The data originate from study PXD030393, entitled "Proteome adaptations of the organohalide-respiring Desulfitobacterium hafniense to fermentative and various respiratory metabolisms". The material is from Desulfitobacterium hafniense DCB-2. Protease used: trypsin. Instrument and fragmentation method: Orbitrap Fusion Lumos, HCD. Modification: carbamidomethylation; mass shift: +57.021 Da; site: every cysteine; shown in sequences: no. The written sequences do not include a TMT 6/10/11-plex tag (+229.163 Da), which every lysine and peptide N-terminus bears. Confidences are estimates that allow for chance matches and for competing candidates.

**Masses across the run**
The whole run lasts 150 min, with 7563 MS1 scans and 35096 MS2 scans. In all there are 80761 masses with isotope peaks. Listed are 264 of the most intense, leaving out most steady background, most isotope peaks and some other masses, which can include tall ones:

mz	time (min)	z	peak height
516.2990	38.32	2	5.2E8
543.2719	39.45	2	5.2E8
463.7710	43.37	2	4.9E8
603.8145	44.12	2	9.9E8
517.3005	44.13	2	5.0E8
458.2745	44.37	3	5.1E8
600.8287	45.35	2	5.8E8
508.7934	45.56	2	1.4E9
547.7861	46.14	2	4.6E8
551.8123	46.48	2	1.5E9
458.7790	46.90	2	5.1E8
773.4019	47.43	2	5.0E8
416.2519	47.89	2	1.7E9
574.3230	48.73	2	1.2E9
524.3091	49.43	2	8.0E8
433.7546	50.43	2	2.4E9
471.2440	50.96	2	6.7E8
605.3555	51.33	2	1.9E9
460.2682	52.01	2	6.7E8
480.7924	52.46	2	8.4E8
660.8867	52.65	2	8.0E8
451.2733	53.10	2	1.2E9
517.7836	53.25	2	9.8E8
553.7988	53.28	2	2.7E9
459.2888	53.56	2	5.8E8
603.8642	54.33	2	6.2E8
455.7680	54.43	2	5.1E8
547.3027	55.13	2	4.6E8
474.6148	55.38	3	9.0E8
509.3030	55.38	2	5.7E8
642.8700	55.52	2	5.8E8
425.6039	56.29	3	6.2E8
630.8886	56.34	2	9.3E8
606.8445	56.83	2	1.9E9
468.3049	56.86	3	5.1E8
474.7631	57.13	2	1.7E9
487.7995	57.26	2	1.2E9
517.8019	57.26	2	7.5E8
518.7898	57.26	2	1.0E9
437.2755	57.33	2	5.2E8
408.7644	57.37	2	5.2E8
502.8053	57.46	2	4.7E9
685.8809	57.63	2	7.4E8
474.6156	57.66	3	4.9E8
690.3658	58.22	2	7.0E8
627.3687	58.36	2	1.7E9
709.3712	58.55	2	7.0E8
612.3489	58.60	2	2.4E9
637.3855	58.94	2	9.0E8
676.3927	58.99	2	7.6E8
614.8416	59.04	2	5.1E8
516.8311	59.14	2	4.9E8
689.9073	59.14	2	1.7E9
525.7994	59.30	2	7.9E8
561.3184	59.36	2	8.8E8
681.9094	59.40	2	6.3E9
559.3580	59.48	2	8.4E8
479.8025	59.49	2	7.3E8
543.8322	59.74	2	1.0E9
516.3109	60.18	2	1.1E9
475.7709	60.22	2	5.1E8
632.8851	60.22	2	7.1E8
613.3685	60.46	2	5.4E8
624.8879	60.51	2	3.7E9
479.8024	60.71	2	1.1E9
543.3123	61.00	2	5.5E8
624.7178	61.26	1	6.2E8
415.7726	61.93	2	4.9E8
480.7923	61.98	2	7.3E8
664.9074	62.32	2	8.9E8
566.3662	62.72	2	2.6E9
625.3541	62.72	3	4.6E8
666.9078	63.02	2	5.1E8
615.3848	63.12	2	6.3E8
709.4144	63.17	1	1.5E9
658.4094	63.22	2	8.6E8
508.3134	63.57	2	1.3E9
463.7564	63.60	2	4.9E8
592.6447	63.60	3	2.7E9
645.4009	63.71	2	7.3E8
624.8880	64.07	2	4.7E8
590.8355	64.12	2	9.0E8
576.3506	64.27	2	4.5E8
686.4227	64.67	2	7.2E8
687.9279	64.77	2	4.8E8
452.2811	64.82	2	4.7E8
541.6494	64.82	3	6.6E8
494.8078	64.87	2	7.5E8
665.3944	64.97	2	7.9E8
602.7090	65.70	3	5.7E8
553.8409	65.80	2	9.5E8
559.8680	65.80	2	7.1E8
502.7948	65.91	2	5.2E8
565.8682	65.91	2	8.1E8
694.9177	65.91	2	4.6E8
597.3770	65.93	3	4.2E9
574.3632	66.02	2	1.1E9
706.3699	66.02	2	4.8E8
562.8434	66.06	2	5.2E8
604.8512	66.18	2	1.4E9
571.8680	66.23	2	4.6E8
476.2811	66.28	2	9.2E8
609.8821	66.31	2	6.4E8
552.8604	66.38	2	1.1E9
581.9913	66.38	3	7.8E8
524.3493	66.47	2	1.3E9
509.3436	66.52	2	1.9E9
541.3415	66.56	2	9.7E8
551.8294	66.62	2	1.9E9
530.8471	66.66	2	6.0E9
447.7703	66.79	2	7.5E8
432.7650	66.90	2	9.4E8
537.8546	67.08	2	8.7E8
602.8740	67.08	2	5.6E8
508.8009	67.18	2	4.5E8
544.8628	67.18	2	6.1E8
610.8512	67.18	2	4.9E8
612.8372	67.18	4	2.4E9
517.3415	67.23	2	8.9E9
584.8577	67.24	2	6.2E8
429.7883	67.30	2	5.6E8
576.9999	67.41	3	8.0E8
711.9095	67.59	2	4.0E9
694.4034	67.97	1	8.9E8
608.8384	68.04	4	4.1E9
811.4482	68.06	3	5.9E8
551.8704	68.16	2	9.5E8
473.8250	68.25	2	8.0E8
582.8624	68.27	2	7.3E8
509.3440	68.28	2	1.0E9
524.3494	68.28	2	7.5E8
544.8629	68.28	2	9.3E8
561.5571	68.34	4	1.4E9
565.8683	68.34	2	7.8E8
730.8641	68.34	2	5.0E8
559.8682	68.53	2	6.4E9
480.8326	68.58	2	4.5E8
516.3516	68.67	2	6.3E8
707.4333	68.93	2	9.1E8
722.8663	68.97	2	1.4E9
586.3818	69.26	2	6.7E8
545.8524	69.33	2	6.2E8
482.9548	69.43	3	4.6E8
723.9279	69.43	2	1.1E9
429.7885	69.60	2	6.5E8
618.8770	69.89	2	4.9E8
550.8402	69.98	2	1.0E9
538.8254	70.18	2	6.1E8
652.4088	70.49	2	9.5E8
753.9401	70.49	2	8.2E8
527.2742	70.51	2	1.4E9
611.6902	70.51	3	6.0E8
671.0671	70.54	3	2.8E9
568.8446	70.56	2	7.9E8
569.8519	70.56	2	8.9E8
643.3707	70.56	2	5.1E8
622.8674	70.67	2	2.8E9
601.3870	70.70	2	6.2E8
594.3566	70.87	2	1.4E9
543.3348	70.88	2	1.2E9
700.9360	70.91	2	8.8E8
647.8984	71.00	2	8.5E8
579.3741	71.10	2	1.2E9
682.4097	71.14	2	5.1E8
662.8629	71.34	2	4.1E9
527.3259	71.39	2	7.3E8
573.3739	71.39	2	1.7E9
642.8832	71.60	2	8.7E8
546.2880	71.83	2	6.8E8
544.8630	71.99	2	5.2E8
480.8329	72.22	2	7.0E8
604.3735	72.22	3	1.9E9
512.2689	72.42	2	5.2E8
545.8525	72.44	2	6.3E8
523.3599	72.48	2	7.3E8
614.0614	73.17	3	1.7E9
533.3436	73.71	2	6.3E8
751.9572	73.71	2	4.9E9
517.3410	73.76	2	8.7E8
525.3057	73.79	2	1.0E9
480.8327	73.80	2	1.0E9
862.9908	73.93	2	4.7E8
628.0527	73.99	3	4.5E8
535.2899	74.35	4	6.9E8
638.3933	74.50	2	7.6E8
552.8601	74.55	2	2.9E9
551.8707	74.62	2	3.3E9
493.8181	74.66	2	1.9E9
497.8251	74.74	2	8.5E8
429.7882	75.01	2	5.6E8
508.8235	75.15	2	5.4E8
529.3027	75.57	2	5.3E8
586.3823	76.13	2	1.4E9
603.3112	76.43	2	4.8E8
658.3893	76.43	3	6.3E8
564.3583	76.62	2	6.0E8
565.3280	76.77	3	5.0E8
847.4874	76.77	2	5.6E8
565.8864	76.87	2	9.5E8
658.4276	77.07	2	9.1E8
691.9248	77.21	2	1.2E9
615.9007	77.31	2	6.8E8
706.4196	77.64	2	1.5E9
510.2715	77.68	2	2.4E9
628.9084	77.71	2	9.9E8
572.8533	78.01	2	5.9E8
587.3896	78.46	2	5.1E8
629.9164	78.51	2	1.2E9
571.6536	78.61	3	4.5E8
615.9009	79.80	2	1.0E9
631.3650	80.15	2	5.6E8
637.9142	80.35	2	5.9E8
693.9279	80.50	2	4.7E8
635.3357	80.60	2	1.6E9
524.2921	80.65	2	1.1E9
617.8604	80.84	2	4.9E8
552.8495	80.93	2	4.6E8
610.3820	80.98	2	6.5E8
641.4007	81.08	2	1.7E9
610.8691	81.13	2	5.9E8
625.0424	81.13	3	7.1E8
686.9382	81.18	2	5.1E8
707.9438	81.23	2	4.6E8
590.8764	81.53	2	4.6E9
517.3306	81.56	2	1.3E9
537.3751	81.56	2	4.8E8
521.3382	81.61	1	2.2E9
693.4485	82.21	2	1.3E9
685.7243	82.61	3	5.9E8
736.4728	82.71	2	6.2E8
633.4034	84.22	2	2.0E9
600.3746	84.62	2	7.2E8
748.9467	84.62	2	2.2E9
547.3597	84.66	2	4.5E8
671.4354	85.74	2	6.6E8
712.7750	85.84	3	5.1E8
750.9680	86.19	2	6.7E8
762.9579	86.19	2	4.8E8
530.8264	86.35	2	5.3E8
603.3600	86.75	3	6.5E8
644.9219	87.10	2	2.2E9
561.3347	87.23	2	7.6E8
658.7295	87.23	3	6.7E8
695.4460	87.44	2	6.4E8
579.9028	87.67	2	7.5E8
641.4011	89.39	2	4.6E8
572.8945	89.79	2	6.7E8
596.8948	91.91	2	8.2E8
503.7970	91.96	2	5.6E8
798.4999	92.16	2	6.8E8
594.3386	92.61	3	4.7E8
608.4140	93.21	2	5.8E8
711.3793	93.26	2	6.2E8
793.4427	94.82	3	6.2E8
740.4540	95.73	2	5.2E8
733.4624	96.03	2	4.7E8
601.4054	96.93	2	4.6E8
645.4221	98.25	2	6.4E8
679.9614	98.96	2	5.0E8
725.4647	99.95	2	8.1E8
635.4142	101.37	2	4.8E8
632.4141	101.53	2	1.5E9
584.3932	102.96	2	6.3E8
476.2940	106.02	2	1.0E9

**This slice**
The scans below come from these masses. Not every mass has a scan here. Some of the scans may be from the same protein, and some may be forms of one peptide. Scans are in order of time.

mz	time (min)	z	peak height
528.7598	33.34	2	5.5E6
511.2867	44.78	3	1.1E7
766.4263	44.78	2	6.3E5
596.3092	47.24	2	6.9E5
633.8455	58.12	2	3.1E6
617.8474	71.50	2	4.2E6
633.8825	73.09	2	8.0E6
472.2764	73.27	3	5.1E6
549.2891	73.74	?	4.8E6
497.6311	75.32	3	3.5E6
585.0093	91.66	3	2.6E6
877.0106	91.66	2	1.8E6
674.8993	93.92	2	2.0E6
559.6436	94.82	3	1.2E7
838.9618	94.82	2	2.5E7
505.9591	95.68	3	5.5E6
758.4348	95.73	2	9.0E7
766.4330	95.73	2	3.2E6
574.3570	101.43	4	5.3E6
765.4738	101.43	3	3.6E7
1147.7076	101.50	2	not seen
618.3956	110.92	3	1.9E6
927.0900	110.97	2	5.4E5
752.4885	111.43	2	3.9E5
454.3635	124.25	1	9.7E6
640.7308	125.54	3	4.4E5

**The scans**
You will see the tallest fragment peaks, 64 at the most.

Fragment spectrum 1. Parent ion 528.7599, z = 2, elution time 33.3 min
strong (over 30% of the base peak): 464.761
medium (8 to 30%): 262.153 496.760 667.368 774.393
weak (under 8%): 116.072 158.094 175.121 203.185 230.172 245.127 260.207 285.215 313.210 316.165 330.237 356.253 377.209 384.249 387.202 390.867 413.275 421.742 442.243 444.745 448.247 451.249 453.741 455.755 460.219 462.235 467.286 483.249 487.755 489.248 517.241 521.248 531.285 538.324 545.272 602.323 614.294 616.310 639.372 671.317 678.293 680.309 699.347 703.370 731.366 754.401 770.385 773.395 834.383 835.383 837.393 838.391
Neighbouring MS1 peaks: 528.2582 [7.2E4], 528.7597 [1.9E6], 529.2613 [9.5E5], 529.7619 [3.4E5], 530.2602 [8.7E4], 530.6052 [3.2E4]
Best hit: M(ox)AM(ox)AESR
Match probability: 99%
Protein: Hut operon positive regulatory protein (Dhaf_3396, B8FPI2)
Fragment assignments: 158.094 y1-NH3+, 175.121 y1+, 230.172 whole tag, 245.127 y2-NH3+, 262.153 y2+, 377.209 b1+, 384.249 b2-CH4SO+, 448.247 b2+, 462.235 y4+, 496.760 prec-CH4SO++, 531.285 b3-CH4SO+, 545.272 y5-CH4SO+, 602.323 b4-CH4SO+, 616.310 y6-CH4SO+, 680.309 y6+, 731.366 b5-CH4SO+

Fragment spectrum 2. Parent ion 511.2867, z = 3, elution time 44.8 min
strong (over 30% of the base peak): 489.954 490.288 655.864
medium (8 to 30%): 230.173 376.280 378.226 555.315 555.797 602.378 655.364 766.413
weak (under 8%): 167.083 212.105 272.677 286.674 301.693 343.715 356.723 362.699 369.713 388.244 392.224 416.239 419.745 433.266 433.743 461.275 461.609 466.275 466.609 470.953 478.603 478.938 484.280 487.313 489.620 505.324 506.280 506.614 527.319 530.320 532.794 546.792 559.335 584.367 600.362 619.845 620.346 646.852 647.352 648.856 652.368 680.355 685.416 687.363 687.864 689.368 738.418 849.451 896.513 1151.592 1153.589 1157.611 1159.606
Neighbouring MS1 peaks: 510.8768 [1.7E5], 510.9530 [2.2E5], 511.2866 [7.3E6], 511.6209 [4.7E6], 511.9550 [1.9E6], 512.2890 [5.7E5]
Best hit: GERPNM(ox)PEK
Match probability: 99%
Protein: XkdN-like protein (Dhaf_4806, B8FZ49)
Fragment assignments: 230.173 whole tag, 286.674 b3++, 301.693 y3++, 376.280 y1+, 388.244 a2+, 392.224 b5++, 416.239 b2+, 487.313 y2-H2O+, 489.954 prec-CH4SO+++, 490.288 prec-CH4SO+++ isotope, 505.324 y2+, 555.315 b3-NH3+, 584.367 y3-H2O+, 602.378 y3+, 652.368 b4-NH3+, 685.416 y4-CH4SO+, 766.413 b5-NH3+, 896.513 y6-CH4SO+

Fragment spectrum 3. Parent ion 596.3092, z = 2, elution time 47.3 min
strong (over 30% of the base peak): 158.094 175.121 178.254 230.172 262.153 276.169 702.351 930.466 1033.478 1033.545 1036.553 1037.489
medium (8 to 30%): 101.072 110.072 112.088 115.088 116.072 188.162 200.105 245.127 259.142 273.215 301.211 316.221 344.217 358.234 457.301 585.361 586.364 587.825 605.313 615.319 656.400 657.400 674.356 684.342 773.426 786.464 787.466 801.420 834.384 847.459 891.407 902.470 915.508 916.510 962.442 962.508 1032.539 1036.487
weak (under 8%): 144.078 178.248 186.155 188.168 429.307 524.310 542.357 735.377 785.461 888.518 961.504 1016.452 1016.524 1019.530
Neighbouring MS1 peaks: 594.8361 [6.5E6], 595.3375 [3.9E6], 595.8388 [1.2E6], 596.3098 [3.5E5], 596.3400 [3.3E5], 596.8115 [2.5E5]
Best hit: AGPCSVESR
Match probability: 99%
Protein: Phospho-2-dehydro-3-deoxyheptonate aldolase (Dhaf_3394, B8FPI0)
Fragment assignments: 112.088 Imm-R-NH3, 158.094 y1-NH3+, 175.121 y1+, 230.172 whole tag, 245.127 y2-NH3+, 262.153 y2+, 273.215 a1+, 301.211 b1+, 358.234 b2+, 615.319 b4+, 674.356 a5+, 684.342 b5-H2O+, 702.351 b5+, 773.426 a6+, 801.420 b6+, 834.384 y7+, 891.407 y8+, 902.470 a7+, 930.466 b7+

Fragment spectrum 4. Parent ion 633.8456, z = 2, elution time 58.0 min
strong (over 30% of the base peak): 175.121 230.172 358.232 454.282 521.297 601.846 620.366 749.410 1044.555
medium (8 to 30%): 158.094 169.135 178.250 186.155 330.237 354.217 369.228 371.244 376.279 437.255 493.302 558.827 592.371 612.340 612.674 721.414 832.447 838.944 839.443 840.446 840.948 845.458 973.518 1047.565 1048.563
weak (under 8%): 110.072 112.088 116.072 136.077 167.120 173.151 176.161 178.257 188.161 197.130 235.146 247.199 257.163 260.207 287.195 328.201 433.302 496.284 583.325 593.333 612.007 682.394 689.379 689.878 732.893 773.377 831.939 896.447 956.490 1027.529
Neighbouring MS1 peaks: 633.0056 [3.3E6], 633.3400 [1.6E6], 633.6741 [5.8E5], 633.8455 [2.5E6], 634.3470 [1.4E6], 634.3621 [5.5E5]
Best hit: QYVEM(ox)PVR
Match probability: 99%
Protein: Transcriptional regulator, HxlR family (Dhaf_0014, B8FXX8)
Fragment assignments: 112.088 Imm-R-NH3, 136.077 Imm-Y, 158.094 y1-NH3+, 175.121 y1+, 230.172 whole tag, 257.163 y2-NH3+, 330.237 a1+, 354.217 y3-NH3+, 358.232 b1+, 371.244 y3+, 454.282 y4-CH4SO+, 493.302 a2+, 521.297 b2+, 583.325 y5-CH4SO+, 592.371 a3+, 601.846 prec-CH4SO++, 620.366 b3+, 682.394 y6-CH4SO+, 721.414 a4+, 749.410 b4+, 832.447 b5-CH4SO+, 845.458 y7-CH4SO+, 896.447 b5+

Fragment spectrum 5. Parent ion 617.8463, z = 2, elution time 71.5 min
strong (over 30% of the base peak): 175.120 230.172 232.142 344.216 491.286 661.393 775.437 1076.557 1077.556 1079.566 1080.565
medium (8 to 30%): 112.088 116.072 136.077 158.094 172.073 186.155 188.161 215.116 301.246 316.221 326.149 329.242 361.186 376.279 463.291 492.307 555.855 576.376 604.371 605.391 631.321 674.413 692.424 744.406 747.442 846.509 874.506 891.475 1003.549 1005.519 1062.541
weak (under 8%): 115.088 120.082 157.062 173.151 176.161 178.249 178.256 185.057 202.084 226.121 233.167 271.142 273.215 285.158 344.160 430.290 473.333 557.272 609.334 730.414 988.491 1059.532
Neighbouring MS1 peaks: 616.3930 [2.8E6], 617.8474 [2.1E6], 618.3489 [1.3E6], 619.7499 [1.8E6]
Best hit: NFIGNVEGR
Match probability: 99%
Protein: Phosphate acyltransferase (plsX, B8FRS7)
Fragment assignments: 112.088 Imm-R-NH3, 120.082 Imm-F, 158.094 y1-NH3+, 172.073 internal-GN, 175.120 y1+, 215.116 y2-NH3+, 230.172 whole tag, 232.142 y2+, 271.142 internal-GNV, 285.158 internal-IGN, 316.221 a1+, 344.160 y3-NH3+, 344.216 b1+, 361.186 y3+, 463.291 a2+, 491.286 b2+, 557.272 y5-NH3+, 576.376 a3+, 604.371 b3+, 609.334 prec-NH3++, 631.321 y6+, 661.393 b4+, 744.406 y7+, 747.442 a5+, 775.437 b5+, 846.509 a6+, 874.506 b6+, 891.475 y8+, 1003.549 b7+

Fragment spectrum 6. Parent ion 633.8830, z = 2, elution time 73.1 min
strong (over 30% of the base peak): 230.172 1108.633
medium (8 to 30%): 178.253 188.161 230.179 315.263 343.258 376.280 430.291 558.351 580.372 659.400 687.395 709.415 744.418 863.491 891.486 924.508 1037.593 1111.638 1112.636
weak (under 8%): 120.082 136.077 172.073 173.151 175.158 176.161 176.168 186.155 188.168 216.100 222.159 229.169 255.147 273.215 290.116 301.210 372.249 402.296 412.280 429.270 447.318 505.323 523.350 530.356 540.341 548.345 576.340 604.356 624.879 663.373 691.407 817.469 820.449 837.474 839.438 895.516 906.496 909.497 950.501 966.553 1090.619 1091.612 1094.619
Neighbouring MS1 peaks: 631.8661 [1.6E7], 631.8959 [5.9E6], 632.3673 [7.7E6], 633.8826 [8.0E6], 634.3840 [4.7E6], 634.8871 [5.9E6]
Best hit: LSQEGFK
Match probability: 99%
Protein: Phospho-2-dehydro-3-deoxyheptonate aldolase (Dhaf_3394, B8FPI0)
Fragment assignments: 120.082 Imm-F, 230.172 whole tag, 315.263 a1+, 343.258 b1+, 376.280 y1+, 402.296 a2+, 412.280 b2-H2O+, 430.291 b2+, 523.350 y2+, 530.356 a3+, 540.341 b3-H2O+, 558.351 b3+, 580.372 y3+, 624.879 prec-H2O++, 659.400 a4+, 687.395 b4+, 691.407 y4-H2O+, 709.415 y4+, 744.418 b5+, 820.449 y5-NH3+, 837.474 y5+, 863.491 a6+, 891.486 b6+, 906.496 y6-H2O+, 924.508 y6+

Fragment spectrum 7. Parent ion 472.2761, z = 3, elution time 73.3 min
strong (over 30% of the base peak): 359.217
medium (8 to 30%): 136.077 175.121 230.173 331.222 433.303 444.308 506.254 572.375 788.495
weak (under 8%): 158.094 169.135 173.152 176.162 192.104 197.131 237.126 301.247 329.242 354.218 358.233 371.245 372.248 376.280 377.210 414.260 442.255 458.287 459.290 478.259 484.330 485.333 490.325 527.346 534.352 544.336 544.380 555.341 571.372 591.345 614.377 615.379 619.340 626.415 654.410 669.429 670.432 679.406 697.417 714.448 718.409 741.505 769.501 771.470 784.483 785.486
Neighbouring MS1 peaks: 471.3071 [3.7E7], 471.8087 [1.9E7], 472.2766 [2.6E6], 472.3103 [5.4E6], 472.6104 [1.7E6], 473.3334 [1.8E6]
Best hit: M(ox)ELVYTGK
Match probability: 99%
Protein: phosphoribosylaminoimidazolesuccinocarboxamide synthase (Dhaf_0799, B8FWX6)
Fragment assignments: 136.077 Imm-Y, 230.173 whole tag, 376.280 y1+, 377.210 b1+, 433.303 y2+, 442.255 b2-CH4SO+, 478.259 a2+, 506.254 b2+, 534.352 y3+, 555.341 b3-CH4SO+, 591.345 a3+, 619.340 b3+, 654.410 b4-CH4SO+, 679.406 y4-H2O+, 697.417 y4+, 718.409 b4+

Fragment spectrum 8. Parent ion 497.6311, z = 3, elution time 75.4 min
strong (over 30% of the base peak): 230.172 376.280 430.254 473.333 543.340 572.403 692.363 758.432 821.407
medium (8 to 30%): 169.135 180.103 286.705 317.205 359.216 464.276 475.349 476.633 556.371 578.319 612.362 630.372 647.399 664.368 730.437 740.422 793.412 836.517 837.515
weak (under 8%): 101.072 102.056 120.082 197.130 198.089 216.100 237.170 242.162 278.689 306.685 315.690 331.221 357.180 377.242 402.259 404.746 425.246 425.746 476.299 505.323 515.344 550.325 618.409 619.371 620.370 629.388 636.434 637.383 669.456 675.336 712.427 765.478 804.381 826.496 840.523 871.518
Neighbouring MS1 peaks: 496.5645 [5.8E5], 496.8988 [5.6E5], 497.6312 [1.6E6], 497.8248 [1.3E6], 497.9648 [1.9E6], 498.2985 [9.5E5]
Best hit: EALSQIM(ox)PK
Match probability: 99%
Protein: Hut operon positive regulatory protein (Dhaf_3396, B8FPI2)
Fragment assignments: 101.072 Imm-Q, 102.056 Imm-E, 198.089 internal-SQ-H2O, 216.100 internal-SQ, 230.172 whole tag, 237.170 y2++, 331.221 a1+, 359.216 b1+, 376.280 y1+, 402.259 a2+, 430.254 b2+, 473.333 y2+, 476.299 prec-CH4SO+++, 476.633 prec-CH4SO+++ isotope, 515.344 a3+, 543.340 b3+, 556.371 y3-CH4SO+, 612.362 b4-H2O+, 620.370 y3+, 630.372 b4+, 669.456 y4-CH4SO+, 730.437 a5+, 740.422 b5-H2O+, 758.432 b5+, 871.518 b6+

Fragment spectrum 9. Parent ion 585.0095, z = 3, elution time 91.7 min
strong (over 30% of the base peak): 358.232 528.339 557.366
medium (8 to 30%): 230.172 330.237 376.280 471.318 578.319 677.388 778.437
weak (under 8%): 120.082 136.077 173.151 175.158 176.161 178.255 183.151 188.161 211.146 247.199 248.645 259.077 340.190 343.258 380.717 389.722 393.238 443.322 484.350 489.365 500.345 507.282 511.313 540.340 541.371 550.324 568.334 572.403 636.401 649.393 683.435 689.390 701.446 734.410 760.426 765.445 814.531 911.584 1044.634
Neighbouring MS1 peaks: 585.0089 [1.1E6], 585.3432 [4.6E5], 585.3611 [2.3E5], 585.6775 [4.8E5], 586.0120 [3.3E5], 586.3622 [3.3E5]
Best hit: YNAVTPLEM(ox)IK
Match probability: 99%
Protein: XkdN-like protein (Dhaf_4806, B8FZ49)
Fragment assignments: 136.077 Imm-Y, 230.172 whole tag, 376.280 y1+, 393.238 b1+, 489.365 y2+, 507.282 b2+, 550.324 a3+, 572.403 y3-CH4SO+, 578.319 b3+, 636.401 y3+, 649.393 a4+, 677.388 b4+, 701.446 y4-CH4SO+, 760.426 b5-H2O+, 765.445 y4+, 778.437 b5+, 814.531 y5-CH4SO+, 911.584 y6-CH4SO+

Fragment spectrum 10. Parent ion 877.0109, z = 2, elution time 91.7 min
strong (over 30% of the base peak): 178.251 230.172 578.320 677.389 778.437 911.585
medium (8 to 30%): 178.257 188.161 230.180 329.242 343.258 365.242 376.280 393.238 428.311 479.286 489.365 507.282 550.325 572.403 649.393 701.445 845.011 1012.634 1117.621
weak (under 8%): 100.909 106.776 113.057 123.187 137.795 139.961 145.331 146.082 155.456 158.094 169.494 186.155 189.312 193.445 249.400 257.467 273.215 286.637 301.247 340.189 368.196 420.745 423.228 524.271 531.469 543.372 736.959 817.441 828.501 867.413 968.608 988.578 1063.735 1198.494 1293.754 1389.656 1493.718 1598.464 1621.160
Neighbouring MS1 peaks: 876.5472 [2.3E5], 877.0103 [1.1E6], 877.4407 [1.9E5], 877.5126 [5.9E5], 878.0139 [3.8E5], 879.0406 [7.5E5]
Same neutral mass as scan 9, in a different charge state and at about the same time. Recurring here: that scan's b1+, b2+, b3+, b4+, b5+, y1+ and y2+.
Best hit: YNAVTPLEM(ox)IK
Match probability: 99%
Protein: XkdN-like protein (Dhaf_4806, B8FZ49)
Fragment assignments: 230.172 whole tag, 340.189 internal-PLE, 365.242 a1+, 376.280 y1+, 393.238 b1+, 479.286 a2+, 489.365 y2+, 507.282 b2+, 550.325 a3+, 572.403 y3-CH4SO+, 578.320 b3+, 649.393 a4+, 677.389 b4+, 701.445 y4-CH4SO+, 778.437 b5+, 845.011 prec-CH4SO++, 911.585 y6-CH4SO+, 988.578 b7+, 1012.634 y7-CH4SO+, 1117.621 b8+

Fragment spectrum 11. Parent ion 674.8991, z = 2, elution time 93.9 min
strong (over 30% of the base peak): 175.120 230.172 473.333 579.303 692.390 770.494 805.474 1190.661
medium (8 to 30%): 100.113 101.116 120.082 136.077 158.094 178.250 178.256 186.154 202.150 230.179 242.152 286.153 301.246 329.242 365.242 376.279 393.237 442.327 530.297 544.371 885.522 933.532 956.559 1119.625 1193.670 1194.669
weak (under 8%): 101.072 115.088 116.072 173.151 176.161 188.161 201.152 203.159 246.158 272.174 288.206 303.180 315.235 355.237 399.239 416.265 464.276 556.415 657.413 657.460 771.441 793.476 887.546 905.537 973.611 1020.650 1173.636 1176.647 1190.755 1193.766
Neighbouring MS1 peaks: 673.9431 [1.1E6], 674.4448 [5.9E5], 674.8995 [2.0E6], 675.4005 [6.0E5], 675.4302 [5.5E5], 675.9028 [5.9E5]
Best hit: YADILQIGAR
Match probability: 99%
Protein: Phospho-2-dehydro-3-deoxyheptonate aldolase (Dhaf_3394, B8FPI0)
Fragment assignments: 101.072 Imm-Q, 136.077 Imm-Y, 158.094 y1-NH3+, 175.120 y1+, 230.172 whole tag, 242.152 internal-IGA, 246.158 y2+, 286.153 y3-NH3+, 303.180 y3+, 355.237 internal-ILQ, 365.242 a1+, 393.237 b1+, 399.239 y4-NH3+, 416.265 y4+, 464.276 b2+, 579.303 b3+, 657.413 y6+, 692.390 b4+, 770.494 y7+, 805.474 b5+, 885.522 y8+, 905.537 a6+, 933.532 b6+, 956.559 y9+

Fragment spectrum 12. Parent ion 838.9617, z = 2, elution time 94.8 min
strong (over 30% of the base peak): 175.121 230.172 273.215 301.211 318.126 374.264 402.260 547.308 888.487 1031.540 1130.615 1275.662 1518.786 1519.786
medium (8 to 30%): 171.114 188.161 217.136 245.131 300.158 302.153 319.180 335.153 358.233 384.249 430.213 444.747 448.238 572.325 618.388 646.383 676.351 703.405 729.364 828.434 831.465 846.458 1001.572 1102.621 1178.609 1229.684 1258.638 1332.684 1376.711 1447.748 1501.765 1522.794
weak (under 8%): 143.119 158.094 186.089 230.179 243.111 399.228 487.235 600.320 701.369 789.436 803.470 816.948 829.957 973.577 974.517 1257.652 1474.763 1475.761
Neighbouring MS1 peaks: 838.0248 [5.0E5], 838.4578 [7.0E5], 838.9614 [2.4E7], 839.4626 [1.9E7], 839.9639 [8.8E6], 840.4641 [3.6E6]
Best hit: ATPFGQGLEVICR
Match probability: 99%
Protein: phosphoribosylaminoimidazolesuccinocarboxamide synthase (Dhaf_0799, B8FWX6)
Fragment assignments: 143.119 internal-GL-CO, 158.094 y1-NH3+, 171.114 internal-GL, 175.121 y1+, 186.089 internal-GQ, 217.136 internal-PF-CO, 230.172 whole tag, 243.111 internal-GQG, 245.131 internal-PF, 273.215 a1+, 300.158 internal-GLE, 301.211 b1+, 302.153 internal-PFG, 318.126 y2-NH3+, 335.153 y2+, 374.264 a2+, 384.249 b2-H2O+, 399.228 internal-GLEV, 402.260 b2+, 430.213 internal-PFGQ, 448.238 y3+, 487.235 internal-PFGQG, 547.308 y4+, 600.320 internal-PFGQGL, 618.388 a4+, 646.383 b4+, 676.351 y5+, 703.405 b5+, 789.436 y6+, 803.470 a6+, 829.957 prec-H2O++, 831.465 b6+, 846.458 y7+, 888.487 b7+, 973.577 a8+, 974.517 y8+, 1001.572 b8+, 1031.540 y9+, 1102.621 a9+, 1130.615 b9+, 1178.609 y10+, 1229.684 b10+, 1257.652 y11-H2O+, 1258.638 y11-NH3+, 1275.662 y11+, 1376.711 y12+

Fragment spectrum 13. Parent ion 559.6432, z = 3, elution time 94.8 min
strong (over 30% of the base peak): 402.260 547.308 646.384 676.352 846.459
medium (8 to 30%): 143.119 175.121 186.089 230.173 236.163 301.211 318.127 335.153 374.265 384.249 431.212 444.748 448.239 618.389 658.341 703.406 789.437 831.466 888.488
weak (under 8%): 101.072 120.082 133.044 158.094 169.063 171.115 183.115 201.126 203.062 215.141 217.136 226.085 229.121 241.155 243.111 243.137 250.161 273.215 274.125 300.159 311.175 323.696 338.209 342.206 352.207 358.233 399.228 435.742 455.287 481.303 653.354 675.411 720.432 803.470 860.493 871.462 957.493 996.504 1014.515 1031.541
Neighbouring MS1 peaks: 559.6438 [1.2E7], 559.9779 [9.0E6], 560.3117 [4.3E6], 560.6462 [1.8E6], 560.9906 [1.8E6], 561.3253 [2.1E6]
Same neutral mass as scan 12, at another charge and at about the same time. The peaks in common include that scan's y1+, y2+, y3+, y4+, y5+, y6+, y7+ and y9+.
Best hit: ATPFGQGLEVICR
Match probability: 99%
Protein: phosphoribosylaminoimidazolesuccinocarboxamide synthase (Dhaf_0799, B8FWX6)
Fragment assignments: 101.072 Imm-Q, 120.082 Imm-F, 133.044 Imm-C(cam), 143.119 internal-GL-CO, 158.094 y1-NH3+, 171.115 internal-GL, 175.121 y1+, 186.089 internal-GQ, 201.126 internal-EV-CO, 215.141 internal-LE-CO, 229.121 internal-EV, 230.173 whole tag, 243.111 internal-GQG, 243.137 internal-LE, 273.215 a1+, 274.125 internal-IC, 300.159 internal-GLE, 301.211 b1+, 318.127 y2-NH3+, 335.153 y2+, 342.206 internal-LEV, 374.265 a2+, 384.249 b2-H2O+, 399.228 internal-GLEV, 402.260 b2+, 431.212 y3-NH3+, 448.239 y3+, 481.303 b3-H2O+, 547.308 y4+, 618.389 a4+, 646.384 b4+, 658.341 y5-H2O+, 675.411 a5+, 676.352 y5+, 703.406 b5+, 789.437 y6+, 803.470 a6+, 831.466 b6+, 846.459 y7+, 860.493 a7+, 871.462 b7-NH3+, 888.488 b7+, 957.493 y8-NH3+, 1014.515 y9-NH3+, 1031.541 y9+

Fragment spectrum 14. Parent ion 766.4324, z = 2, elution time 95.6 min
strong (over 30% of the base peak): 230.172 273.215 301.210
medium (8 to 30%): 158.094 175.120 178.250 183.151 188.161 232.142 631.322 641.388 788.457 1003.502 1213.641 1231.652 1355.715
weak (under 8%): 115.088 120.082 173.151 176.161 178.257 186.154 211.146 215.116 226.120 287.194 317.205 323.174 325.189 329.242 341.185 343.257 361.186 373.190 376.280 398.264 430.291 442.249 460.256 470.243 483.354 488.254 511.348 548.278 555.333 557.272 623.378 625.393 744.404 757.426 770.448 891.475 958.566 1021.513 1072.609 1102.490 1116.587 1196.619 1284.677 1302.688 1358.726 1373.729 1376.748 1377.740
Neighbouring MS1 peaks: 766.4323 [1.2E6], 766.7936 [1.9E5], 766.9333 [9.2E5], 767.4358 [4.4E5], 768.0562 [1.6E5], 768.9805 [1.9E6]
Best hit: not identified

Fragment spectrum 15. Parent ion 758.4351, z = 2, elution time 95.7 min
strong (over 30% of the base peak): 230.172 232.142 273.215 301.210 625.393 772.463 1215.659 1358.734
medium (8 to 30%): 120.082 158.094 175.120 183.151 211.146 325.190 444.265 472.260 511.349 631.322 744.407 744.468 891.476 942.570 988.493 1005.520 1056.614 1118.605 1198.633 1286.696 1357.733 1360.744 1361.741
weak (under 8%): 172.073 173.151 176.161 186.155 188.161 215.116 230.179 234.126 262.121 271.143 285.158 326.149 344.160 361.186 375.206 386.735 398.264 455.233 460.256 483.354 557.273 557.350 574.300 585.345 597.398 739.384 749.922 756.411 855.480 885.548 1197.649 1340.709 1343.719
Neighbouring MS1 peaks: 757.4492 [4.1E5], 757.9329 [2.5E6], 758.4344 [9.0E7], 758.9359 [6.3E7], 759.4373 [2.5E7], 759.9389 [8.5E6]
Relative to scan 5, the neutral mass is about 281.18 Da heavier. Shared peaks include that scan's y1+, y2+, y3+, y6+, y7+ and y8+. Shifted by that mass: scan 5's b1+ to 625.393 (b4+ here), b2+ to 772.463 (b5+ here), b3+ to 885.548 (b6+ here), b4+ to 942.570 (b7+ here), b5+ to 1056.614 (b8+ here).
Best hit: APLNFIGNVEGR
Match probability: 99%
Protein: Phosphate acyltransferase (plsX, B8FRS7)
Fragment assignments: 120.082 Imm-F, 158.094 y1-NH3+, 172.073 internal-GN, 175.120 y1+, 183.151 internal-PL-CO, 211.146 internal-PL, 215.116 y2-NH3+, 230.172 whole tag, 232.142 y2+, 234.126 internal-NF-CO, 262.121 internal-NF, 271.143 internal-GNV, 273.215 a1+, 285.158 internal-IGN, 301.210 b1+, 325.190 internal-PLN, 344.160 y3-NH3+, 361.186 y3+, 375.206 internal-LNF, 398.264 b2+, 460.256 y4+, 472.260 internal-PLNF, 483.354 a3+, 511.349 b3+, 557.273 y5-NH3+, 574.300 y5+, 585.345 internal-PLNFI, 597.398 a4+, 625.393 b4+, 631.322 y6+, 744.407 y7+, 744.468 a5+, 749.922 prec-NH3++, 772.463 b5+, 885.548 b6+, 891.476 y8+, 942.570 b7+, 988.493 y9-NH3+, 1005.520 y9+, 1056.614 b8+, 1118.605 y10+, 1197.649 y11-H2O+, 1198.633 y11-NH3+, 1215.659 y11+

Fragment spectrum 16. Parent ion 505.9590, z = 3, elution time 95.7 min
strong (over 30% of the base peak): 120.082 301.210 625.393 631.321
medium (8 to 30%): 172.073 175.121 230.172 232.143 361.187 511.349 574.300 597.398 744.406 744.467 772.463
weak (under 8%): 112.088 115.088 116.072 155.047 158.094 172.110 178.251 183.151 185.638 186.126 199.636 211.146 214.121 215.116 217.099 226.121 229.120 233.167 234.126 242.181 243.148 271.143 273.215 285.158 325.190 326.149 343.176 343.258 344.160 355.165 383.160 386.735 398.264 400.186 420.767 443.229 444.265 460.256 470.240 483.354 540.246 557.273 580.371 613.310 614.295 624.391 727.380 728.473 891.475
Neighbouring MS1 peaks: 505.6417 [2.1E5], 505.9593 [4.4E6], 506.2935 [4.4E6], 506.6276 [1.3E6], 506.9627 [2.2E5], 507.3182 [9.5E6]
The same neutral mass as scan 15, at another charge and at about the same time. Recurring here: that scan's y1+, y2+, y3+, y4+, y5+, y6+, y7+ and y8+.
Best hit: APLNFIGNVEGR
Match probability: 99%
Protein: Phosphate acyltransferase (plsX, B8FRS7)
Fragment assignments: 112.088 Imm-R-NH3, 120.082 Imm-F, 158.094 y1-NH3+, 172.073 internal-GN, 175.121 y1+, 183.151 internal-PL-CO, 186.126 internal-NV-CO, 211.146 internal-PL, 214.121 internal-NV, 215.116 y2-NH3+, 229.120 internal-VE, 230.172 whole tag, 232.143 y2+, 271.143 internal-GNV, 273.215 a1+, 285.158 internal-IGN, 301.210 b1+, 325.190 internal-PLN, 343.176 y3-H2O+, 344.160 y3-NH3+, 361.187 y3+, 398.264 b2+, 400.186 internal-GNVE, 443.229 y4-NH3+, 460.256 y4+, 483.354 a3+, 511.349 b3+, 557.273 y5-NH3+, 574.300 y5+, 597.398 a4+, 613.310 y6-H2O+, 614.295 y6-NH3+, 625.393 b4+, 631.321 y6+, 727.380 y7-NH3+, 744.406 y7+, 744.467 a5+, 772.463 b5+, 891.475 y8+

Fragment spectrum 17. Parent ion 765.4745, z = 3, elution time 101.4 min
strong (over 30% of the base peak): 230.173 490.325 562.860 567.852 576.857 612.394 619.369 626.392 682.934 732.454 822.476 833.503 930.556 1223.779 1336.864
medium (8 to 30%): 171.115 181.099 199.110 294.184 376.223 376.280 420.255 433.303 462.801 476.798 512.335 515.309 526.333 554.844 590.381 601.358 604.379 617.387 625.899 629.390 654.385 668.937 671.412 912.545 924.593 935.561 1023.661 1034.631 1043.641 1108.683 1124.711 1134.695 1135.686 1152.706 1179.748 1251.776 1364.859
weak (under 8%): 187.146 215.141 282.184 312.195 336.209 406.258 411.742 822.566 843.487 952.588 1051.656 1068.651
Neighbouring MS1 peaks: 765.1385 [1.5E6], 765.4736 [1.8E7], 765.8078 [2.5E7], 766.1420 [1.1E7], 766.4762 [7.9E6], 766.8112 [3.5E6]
Best hit: GIDRPAIVTVLPTLEGGK
Match probability: 99%
Protein: Phosphate acyltransferase (plsX, B8FRS7)
Fragment assignments: 171.115 internal-PT-CO, 181.099 internal-PT-H2O, 187.146 internal-TL-CO, 199.110 internal-PT, 215.141 internal-TL, 230.173 whole tag, 282.184 internal-PAI, 294.184 internal-LPT-H2O, 312.195 internal-LPT, 336.209 b4++, 376.223 b5-NH3++, 376.280 y1+, 411.742 b6-NH3++, 420.255 b6++, 433.303 y2+, 476.798 b7++, 490.325 y3+, 515.309 b3+, 526.333 b8++, 562.860 y9-H2O++, 567.852 b9-H2O++, 576.857 b9++, 601.358 y4-H2O+, 617.387 b10-H2O++, 619.369 y4+, 626.392 b10++, 654.385 b4-NH3+, 671.412 b4+, 682.934 b11++, 732.454 y5+, 822.476 b6-NH3+, 833.503 y6+, 912.545 y7-H2O+, 924.593 a7+, 930.556 y7+, 935.561 b7-NH3+, 952.588 b7+, 1023.661 a8+, 1034.631 b8-NH3+, 1043.641 y8+, 1051.656 b8+, 1124.711 y9-H2O+, 1134.695 b9-H2O+, 1135.686 b9-NH3+, 1152.706 b9+, 1223.779 a10+, 1251.776 b10+, 1336.864 a11+, 1364.859 b11+

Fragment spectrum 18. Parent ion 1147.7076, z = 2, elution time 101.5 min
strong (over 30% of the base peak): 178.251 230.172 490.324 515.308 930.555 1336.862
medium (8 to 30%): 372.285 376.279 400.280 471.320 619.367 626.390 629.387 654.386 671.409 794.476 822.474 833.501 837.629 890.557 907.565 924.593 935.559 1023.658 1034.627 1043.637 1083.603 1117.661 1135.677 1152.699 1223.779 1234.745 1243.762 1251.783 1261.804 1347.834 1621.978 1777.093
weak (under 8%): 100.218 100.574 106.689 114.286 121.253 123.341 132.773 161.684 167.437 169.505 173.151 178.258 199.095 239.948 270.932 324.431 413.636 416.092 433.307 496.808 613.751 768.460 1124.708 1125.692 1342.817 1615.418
Same neutral mass as scan 17, in a different charge state and at about the same time. Recurring here: that scan's b10+, b10++, y1+, y3+, y4+, y6+, y7+ and y8+.
Best hit: GIDRPAIVTVLPTLEGGK
Match probability: 99%
Protein: Phosphate acyltransferase (plsX, B8FRS7)
Fragment assignments: 230.172 whole tag, 372.285 a2+, 376.279 y1+, 400.280 b2+, 490.324 y3+, 515.308 b3+, 619.367 y4+, 626.390 b10++, 654.386 b4-NH3+, 671.409 b4+, 768.460 b5+, 822.474 b6-NH3+, 833.501 y6+, 890.557 y15++, 930.555 y7+, 935.559 b7-NH3+, 1034.627 b8-NH3+, 1043.637 y8+, 1124.708 y9-H2O+, 1125.692 y9-NH3+, 1135.677 b9-NH3+, 1152.699 b9+, 1223.779 a10+, 1234.745 b10-NH3+, 1243.762 y10+, 1251.783 b10+, 1342.817 y11+, 1347.834 b11-NH3+

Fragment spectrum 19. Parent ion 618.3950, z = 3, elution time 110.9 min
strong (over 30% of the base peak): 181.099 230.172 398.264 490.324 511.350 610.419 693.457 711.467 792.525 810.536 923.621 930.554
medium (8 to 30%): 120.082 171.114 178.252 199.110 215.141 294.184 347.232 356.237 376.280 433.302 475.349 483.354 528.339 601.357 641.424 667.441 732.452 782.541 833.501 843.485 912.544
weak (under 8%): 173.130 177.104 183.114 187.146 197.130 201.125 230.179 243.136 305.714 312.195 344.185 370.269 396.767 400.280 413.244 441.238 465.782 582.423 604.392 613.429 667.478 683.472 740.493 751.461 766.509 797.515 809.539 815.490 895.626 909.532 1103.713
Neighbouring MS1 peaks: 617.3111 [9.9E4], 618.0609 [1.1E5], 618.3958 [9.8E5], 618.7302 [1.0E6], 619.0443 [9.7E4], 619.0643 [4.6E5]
Compared with scan 18, the neutral mass is about 441.24 Da lighter. Recurring here: scan 18's y1+, y3+, y6+ and y7+. Shifted by that mass: scan 18's b9+ to 711.467 (b5+ here), b10+ to 810.536 (b6+ here).
Best hit: PAIVTVLPTLEGGK
Match probability: 99%
Protein: Phosphate acyltransferase (plsX, B8FRS7)
Fragment assignments: 171.114 internal-PT-CO, 173.130 internal-VT-CO, 181.099 internal-PT-H2O, 183.114 internal-VT-H2O, 187.146 internal-TL-CO, 197.130 internal-TL-H2O, 199.110 internal-PT, 201.125 internal-VT, 215.141 internal-TL, 230.172 whole tag, 243.136 internal-LE, 294.184 internal-LPT-H2O, 312.195 internal-LPT, 344.185 internal-TLE, 370.269 a2+, 376.280 y1+, 398.264 b2+, 433.302 y2+, 441.238 internal-PTLE, 465.782 y7++, 483.354 a3+, 490.324 y3+, 511.350 b3+, 582.423 a4+, 601.357 y4-H2O+, 610.419 b4+, 683.472 a5+, 693.457 b5-H2O+, 711.467 b5+, 732.452 y5+, 782.541 a6+, 792.525 b6-H2O+, 810.536 b6+, 815.490 y6-H2O+, 833.501 y6+, 895.626 a7+, 912.544 y7-H2O+, 923.621 b7+, 930.554 y7+, 1103.713 b9-H2O+

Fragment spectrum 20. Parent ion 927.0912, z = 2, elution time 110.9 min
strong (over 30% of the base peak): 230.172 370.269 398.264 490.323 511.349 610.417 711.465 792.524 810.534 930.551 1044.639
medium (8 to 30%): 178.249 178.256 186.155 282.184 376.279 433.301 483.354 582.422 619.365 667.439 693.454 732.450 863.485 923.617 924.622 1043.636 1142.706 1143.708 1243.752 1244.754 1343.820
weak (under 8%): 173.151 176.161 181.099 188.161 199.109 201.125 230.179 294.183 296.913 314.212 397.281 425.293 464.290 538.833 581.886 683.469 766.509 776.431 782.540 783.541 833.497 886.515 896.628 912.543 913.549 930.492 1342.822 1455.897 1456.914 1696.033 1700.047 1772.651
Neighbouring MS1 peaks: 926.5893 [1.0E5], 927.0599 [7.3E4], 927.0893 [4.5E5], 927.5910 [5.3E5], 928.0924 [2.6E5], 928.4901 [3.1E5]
Same neutral mass as scan 19, at another charge and at about the same time. Recurring here: that scan's b6+, b7+, y1+, y2+, y3+, y5+, y6+ and y7+.
Best hit: PAIVTVLPTLEGGK
Match probability: 99%
Protein: Phosphate acyltransferase (plsX, B8FRS7)
Fragment assignments: 181.099 internal-PT-H2O, 199.109 internal-PT, 201.125 internal-VT, 230.172 whole tag, 314.212 internal-IVT, 370.269 a2+, 376.279 y1+, 398.264 b2+, 433.301 y2+, 483.354 a3+, 490.323 y3+, 511.349 b3+, 582.422 a4+, 610.417 b4+, 619.365 y4+, 683.469 a5+, 693.454 b5-H2O+, 711.465 b5+, 732.450 y5+, 782.540 a6+, 783.541 a6+ isotope, 792.524 b6-H2O+, 810.534 b6+, 833.497 y6+, 912.543 y7-H2O+, 913.549 y7-H2O+ isotope, 923.617 b7+, 930.551 y7+, 1043.636 y8+, 1044.639 y8+ isotope, 1142.706 y9+, 1243.752 y10+, 1342.822 y11+, 1343.820 y11+ isotope, 1455.897 y12+

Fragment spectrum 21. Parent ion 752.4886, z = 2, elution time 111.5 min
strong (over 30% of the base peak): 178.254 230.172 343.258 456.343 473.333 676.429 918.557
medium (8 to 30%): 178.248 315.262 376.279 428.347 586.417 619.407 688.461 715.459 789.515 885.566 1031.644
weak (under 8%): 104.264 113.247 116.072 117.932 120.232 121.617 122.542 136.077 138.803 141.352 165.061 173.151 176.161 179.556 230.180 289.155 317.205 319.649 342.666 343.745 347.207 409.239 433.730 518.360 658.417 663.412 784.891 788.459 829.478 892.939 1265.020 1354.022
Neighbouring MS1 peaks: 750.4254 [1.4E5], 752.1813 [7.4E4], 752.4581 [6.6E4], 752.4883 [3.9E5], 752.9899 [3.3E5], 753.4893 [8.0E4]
Best hit: LLYGIELPK
Match probability: 99%
Protein: 2-isopropylmalate synthase (Dhaf_2055, B8FRV4)
Fragment assignments: 136.077 Imm-Y, 230.172 whole tag, 315.262 a1+, 343.258 b1+, 376.279 y1+, 428.347 a2+, 456.343 b2+, 473.333 y2+, 586.417 y3+, 619.407 b3+, 658.417 b4-H2O+, 676.429 b4+, 715.459 y4+, 789.515 b5+, 885.566 y6+, 918.557 b6+, 1031.644 b7+

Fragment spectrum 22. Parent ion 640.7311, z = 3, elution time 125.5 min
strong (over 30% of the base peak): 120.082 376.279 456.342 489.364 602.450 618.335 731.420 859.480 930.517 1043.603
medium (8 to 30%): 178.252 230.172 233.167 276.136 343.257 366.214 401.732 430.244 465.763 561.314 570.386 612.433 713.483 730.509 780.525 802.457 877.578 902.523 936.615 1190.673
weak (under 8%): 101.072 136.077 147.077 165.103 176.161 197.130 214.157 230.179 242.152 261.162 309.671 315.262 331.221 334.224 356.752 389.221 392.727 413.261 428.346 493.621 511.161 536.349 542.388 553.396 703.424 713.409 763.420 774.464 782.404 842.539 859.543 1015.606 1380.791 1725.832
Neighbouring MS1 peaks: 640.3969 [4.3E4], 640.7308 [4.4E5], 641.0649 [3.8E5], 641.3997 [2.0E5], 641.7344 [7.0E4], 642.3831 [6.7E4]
Best hit: TTEGLAGALFQLIK
Match probability: 99%
Protein: Phosphate acyltransferase (plsX, B8FRS7)
Fragment assignments: 101.072 Imm-Q, 120.082 Imm-F, 214.157 internal-QL-CO, 230.172 whole tag, 233.167 internal-LF-CO, 242.152 internal-QL, 261.162 internal-LF, 276.136 internal-FQ, 331.221 b1+, 376.279 y1+, 389.221 internal-LFQ, 489.364 y2+, 561.314 b3+, 602.450 y3+, 618.335 b4+, 703.424 a5+, 713.409 b5-H2O+, 713.483 y4-NH3+, 730.509 y4+, 731.420 b5+, 774.464 a6+, 802.457 b6+, 859.480 b7+, 877.578 y5+, 902.523 a8+, 930.517 b8+, 1015.606 a9+, 1043.603 b9+, 1190.673 b10+

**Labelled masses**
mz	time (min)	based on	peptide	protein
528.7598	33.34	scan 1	M(ox)AM(ox)AESR	Hut operon positive regulatory protein (B8FPI2)
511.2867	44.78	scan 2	GERPNM(ox)PEK	XkdN-like protein (B8FZ49)
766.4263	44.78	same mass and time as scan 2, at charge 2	GERPNM(ox)PEK	XkdN-like protein (B8FZ49)
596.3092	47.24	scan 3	AGPCSVESR	Phospho-2-dehydro-3-deoxyheptonate aldolase (B8FPI0)
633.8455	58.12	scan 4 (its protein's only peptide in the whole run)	QYVEM(ox)PVR	Transcriptional regulator, HxlR family (B8FXX8) (rests on one peptide)
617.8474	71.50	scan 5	NFIGNVEGR	plsX
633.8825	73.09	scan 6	LSQEGFK	Phospho-2-dehydro-3-deoxyheptonate aldolase (B8FPI0)
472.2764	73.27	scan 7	M(ox)ELVYTGK	phosphoribosylaminoimidazolesuccinocarboxamide synthase (B8FWX6)
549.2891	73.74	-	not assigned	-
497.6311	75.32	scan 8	EALSQIM(ox)PK	Hut operon positive regulatory protein (B8FPI2)
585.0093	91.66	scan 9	YNAVTPLEM(ox)IK	XkdN-like protein (B8FZ49)
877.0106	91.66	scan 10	YNAVTPLEM(ox)IK	XkdN-like protein (B8FZ49)
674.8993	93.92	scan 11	YADILQIGAR	Phospho-2-dehydro-3-deoxyheptonate aldolase (B8FPI0)
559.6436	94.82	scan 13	ATPFGQGLEVICR	phosphoribosylaminoimidazolesuccinocarboxamide synthase (B8FWX6)
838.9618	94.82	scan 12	ATPFGQGLEVICR	phosphoribosylaminoimidazolesuccinocarboxamide synthase (B8FWX6)
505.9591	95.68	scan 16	APLNFIGNVEGR	plsX
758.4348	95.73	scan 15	APLNFIGNVEGR	plsX
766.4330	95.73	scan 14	not assigned	-
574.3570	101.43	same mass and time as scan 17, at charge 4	GIDRPAIVTVLPTLEGGK	plsX
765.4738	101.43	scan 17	GIDRPAIVTVLPTLEGGK	plsX
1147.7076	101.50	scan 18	GIDRPAIVTVLPTLEGGK	plsX
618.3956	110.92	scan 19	PAIVTVLPTLEGGK	plsX
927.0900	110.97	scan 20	PAIVTVLPTLEGGK	plsX
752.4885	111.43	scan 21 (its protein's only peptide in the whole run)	LLYGIELPK	2-isopropylmalate synthase (B8FRV4) (rests on one peptide)
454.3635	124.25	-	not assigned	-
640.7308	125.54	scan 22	TTEGLAGALFQLIK	plsX

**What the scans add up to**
- Scans 1 and 8: 2 peptides of Hut operon positive regulatory protein (Dhaf_3396, B8FPI2). These scans cover residues 15-21 and 84-92 of its 142 residues.
- Scans 2, 9 and 10: 2 peptides of XkdN-like protein (Dhaf_4806, B8FZ49). These scans cover residues 10-18 and 80-90 of its 122 residues.
- Scans 3, 6 and 11: 3 peptides of Phospho-2-dehydro-3-deoxyheptonate aldolase (Dhaf_3394, B8FPI0). These scans cover residues 21-27, 99-107 and 177-186 of its 342 residues.
- Scans 5, 15, 16, 17, 18, 19, 20 and 22: 5 peptides of Phosphate acyltransferase (plsX, B8FRS7). These scans cover residues 118-135, 199-210 and 234-247 of its 334 residues.
- Scans 7, 12 and 13: 2 peptides of phosphoribosylaminoimidazolesuccinocarboxamide synthase (Dhaf_0799, B8FWX6). These scans cover residues 1-8 and 88-100 of its 226 residues.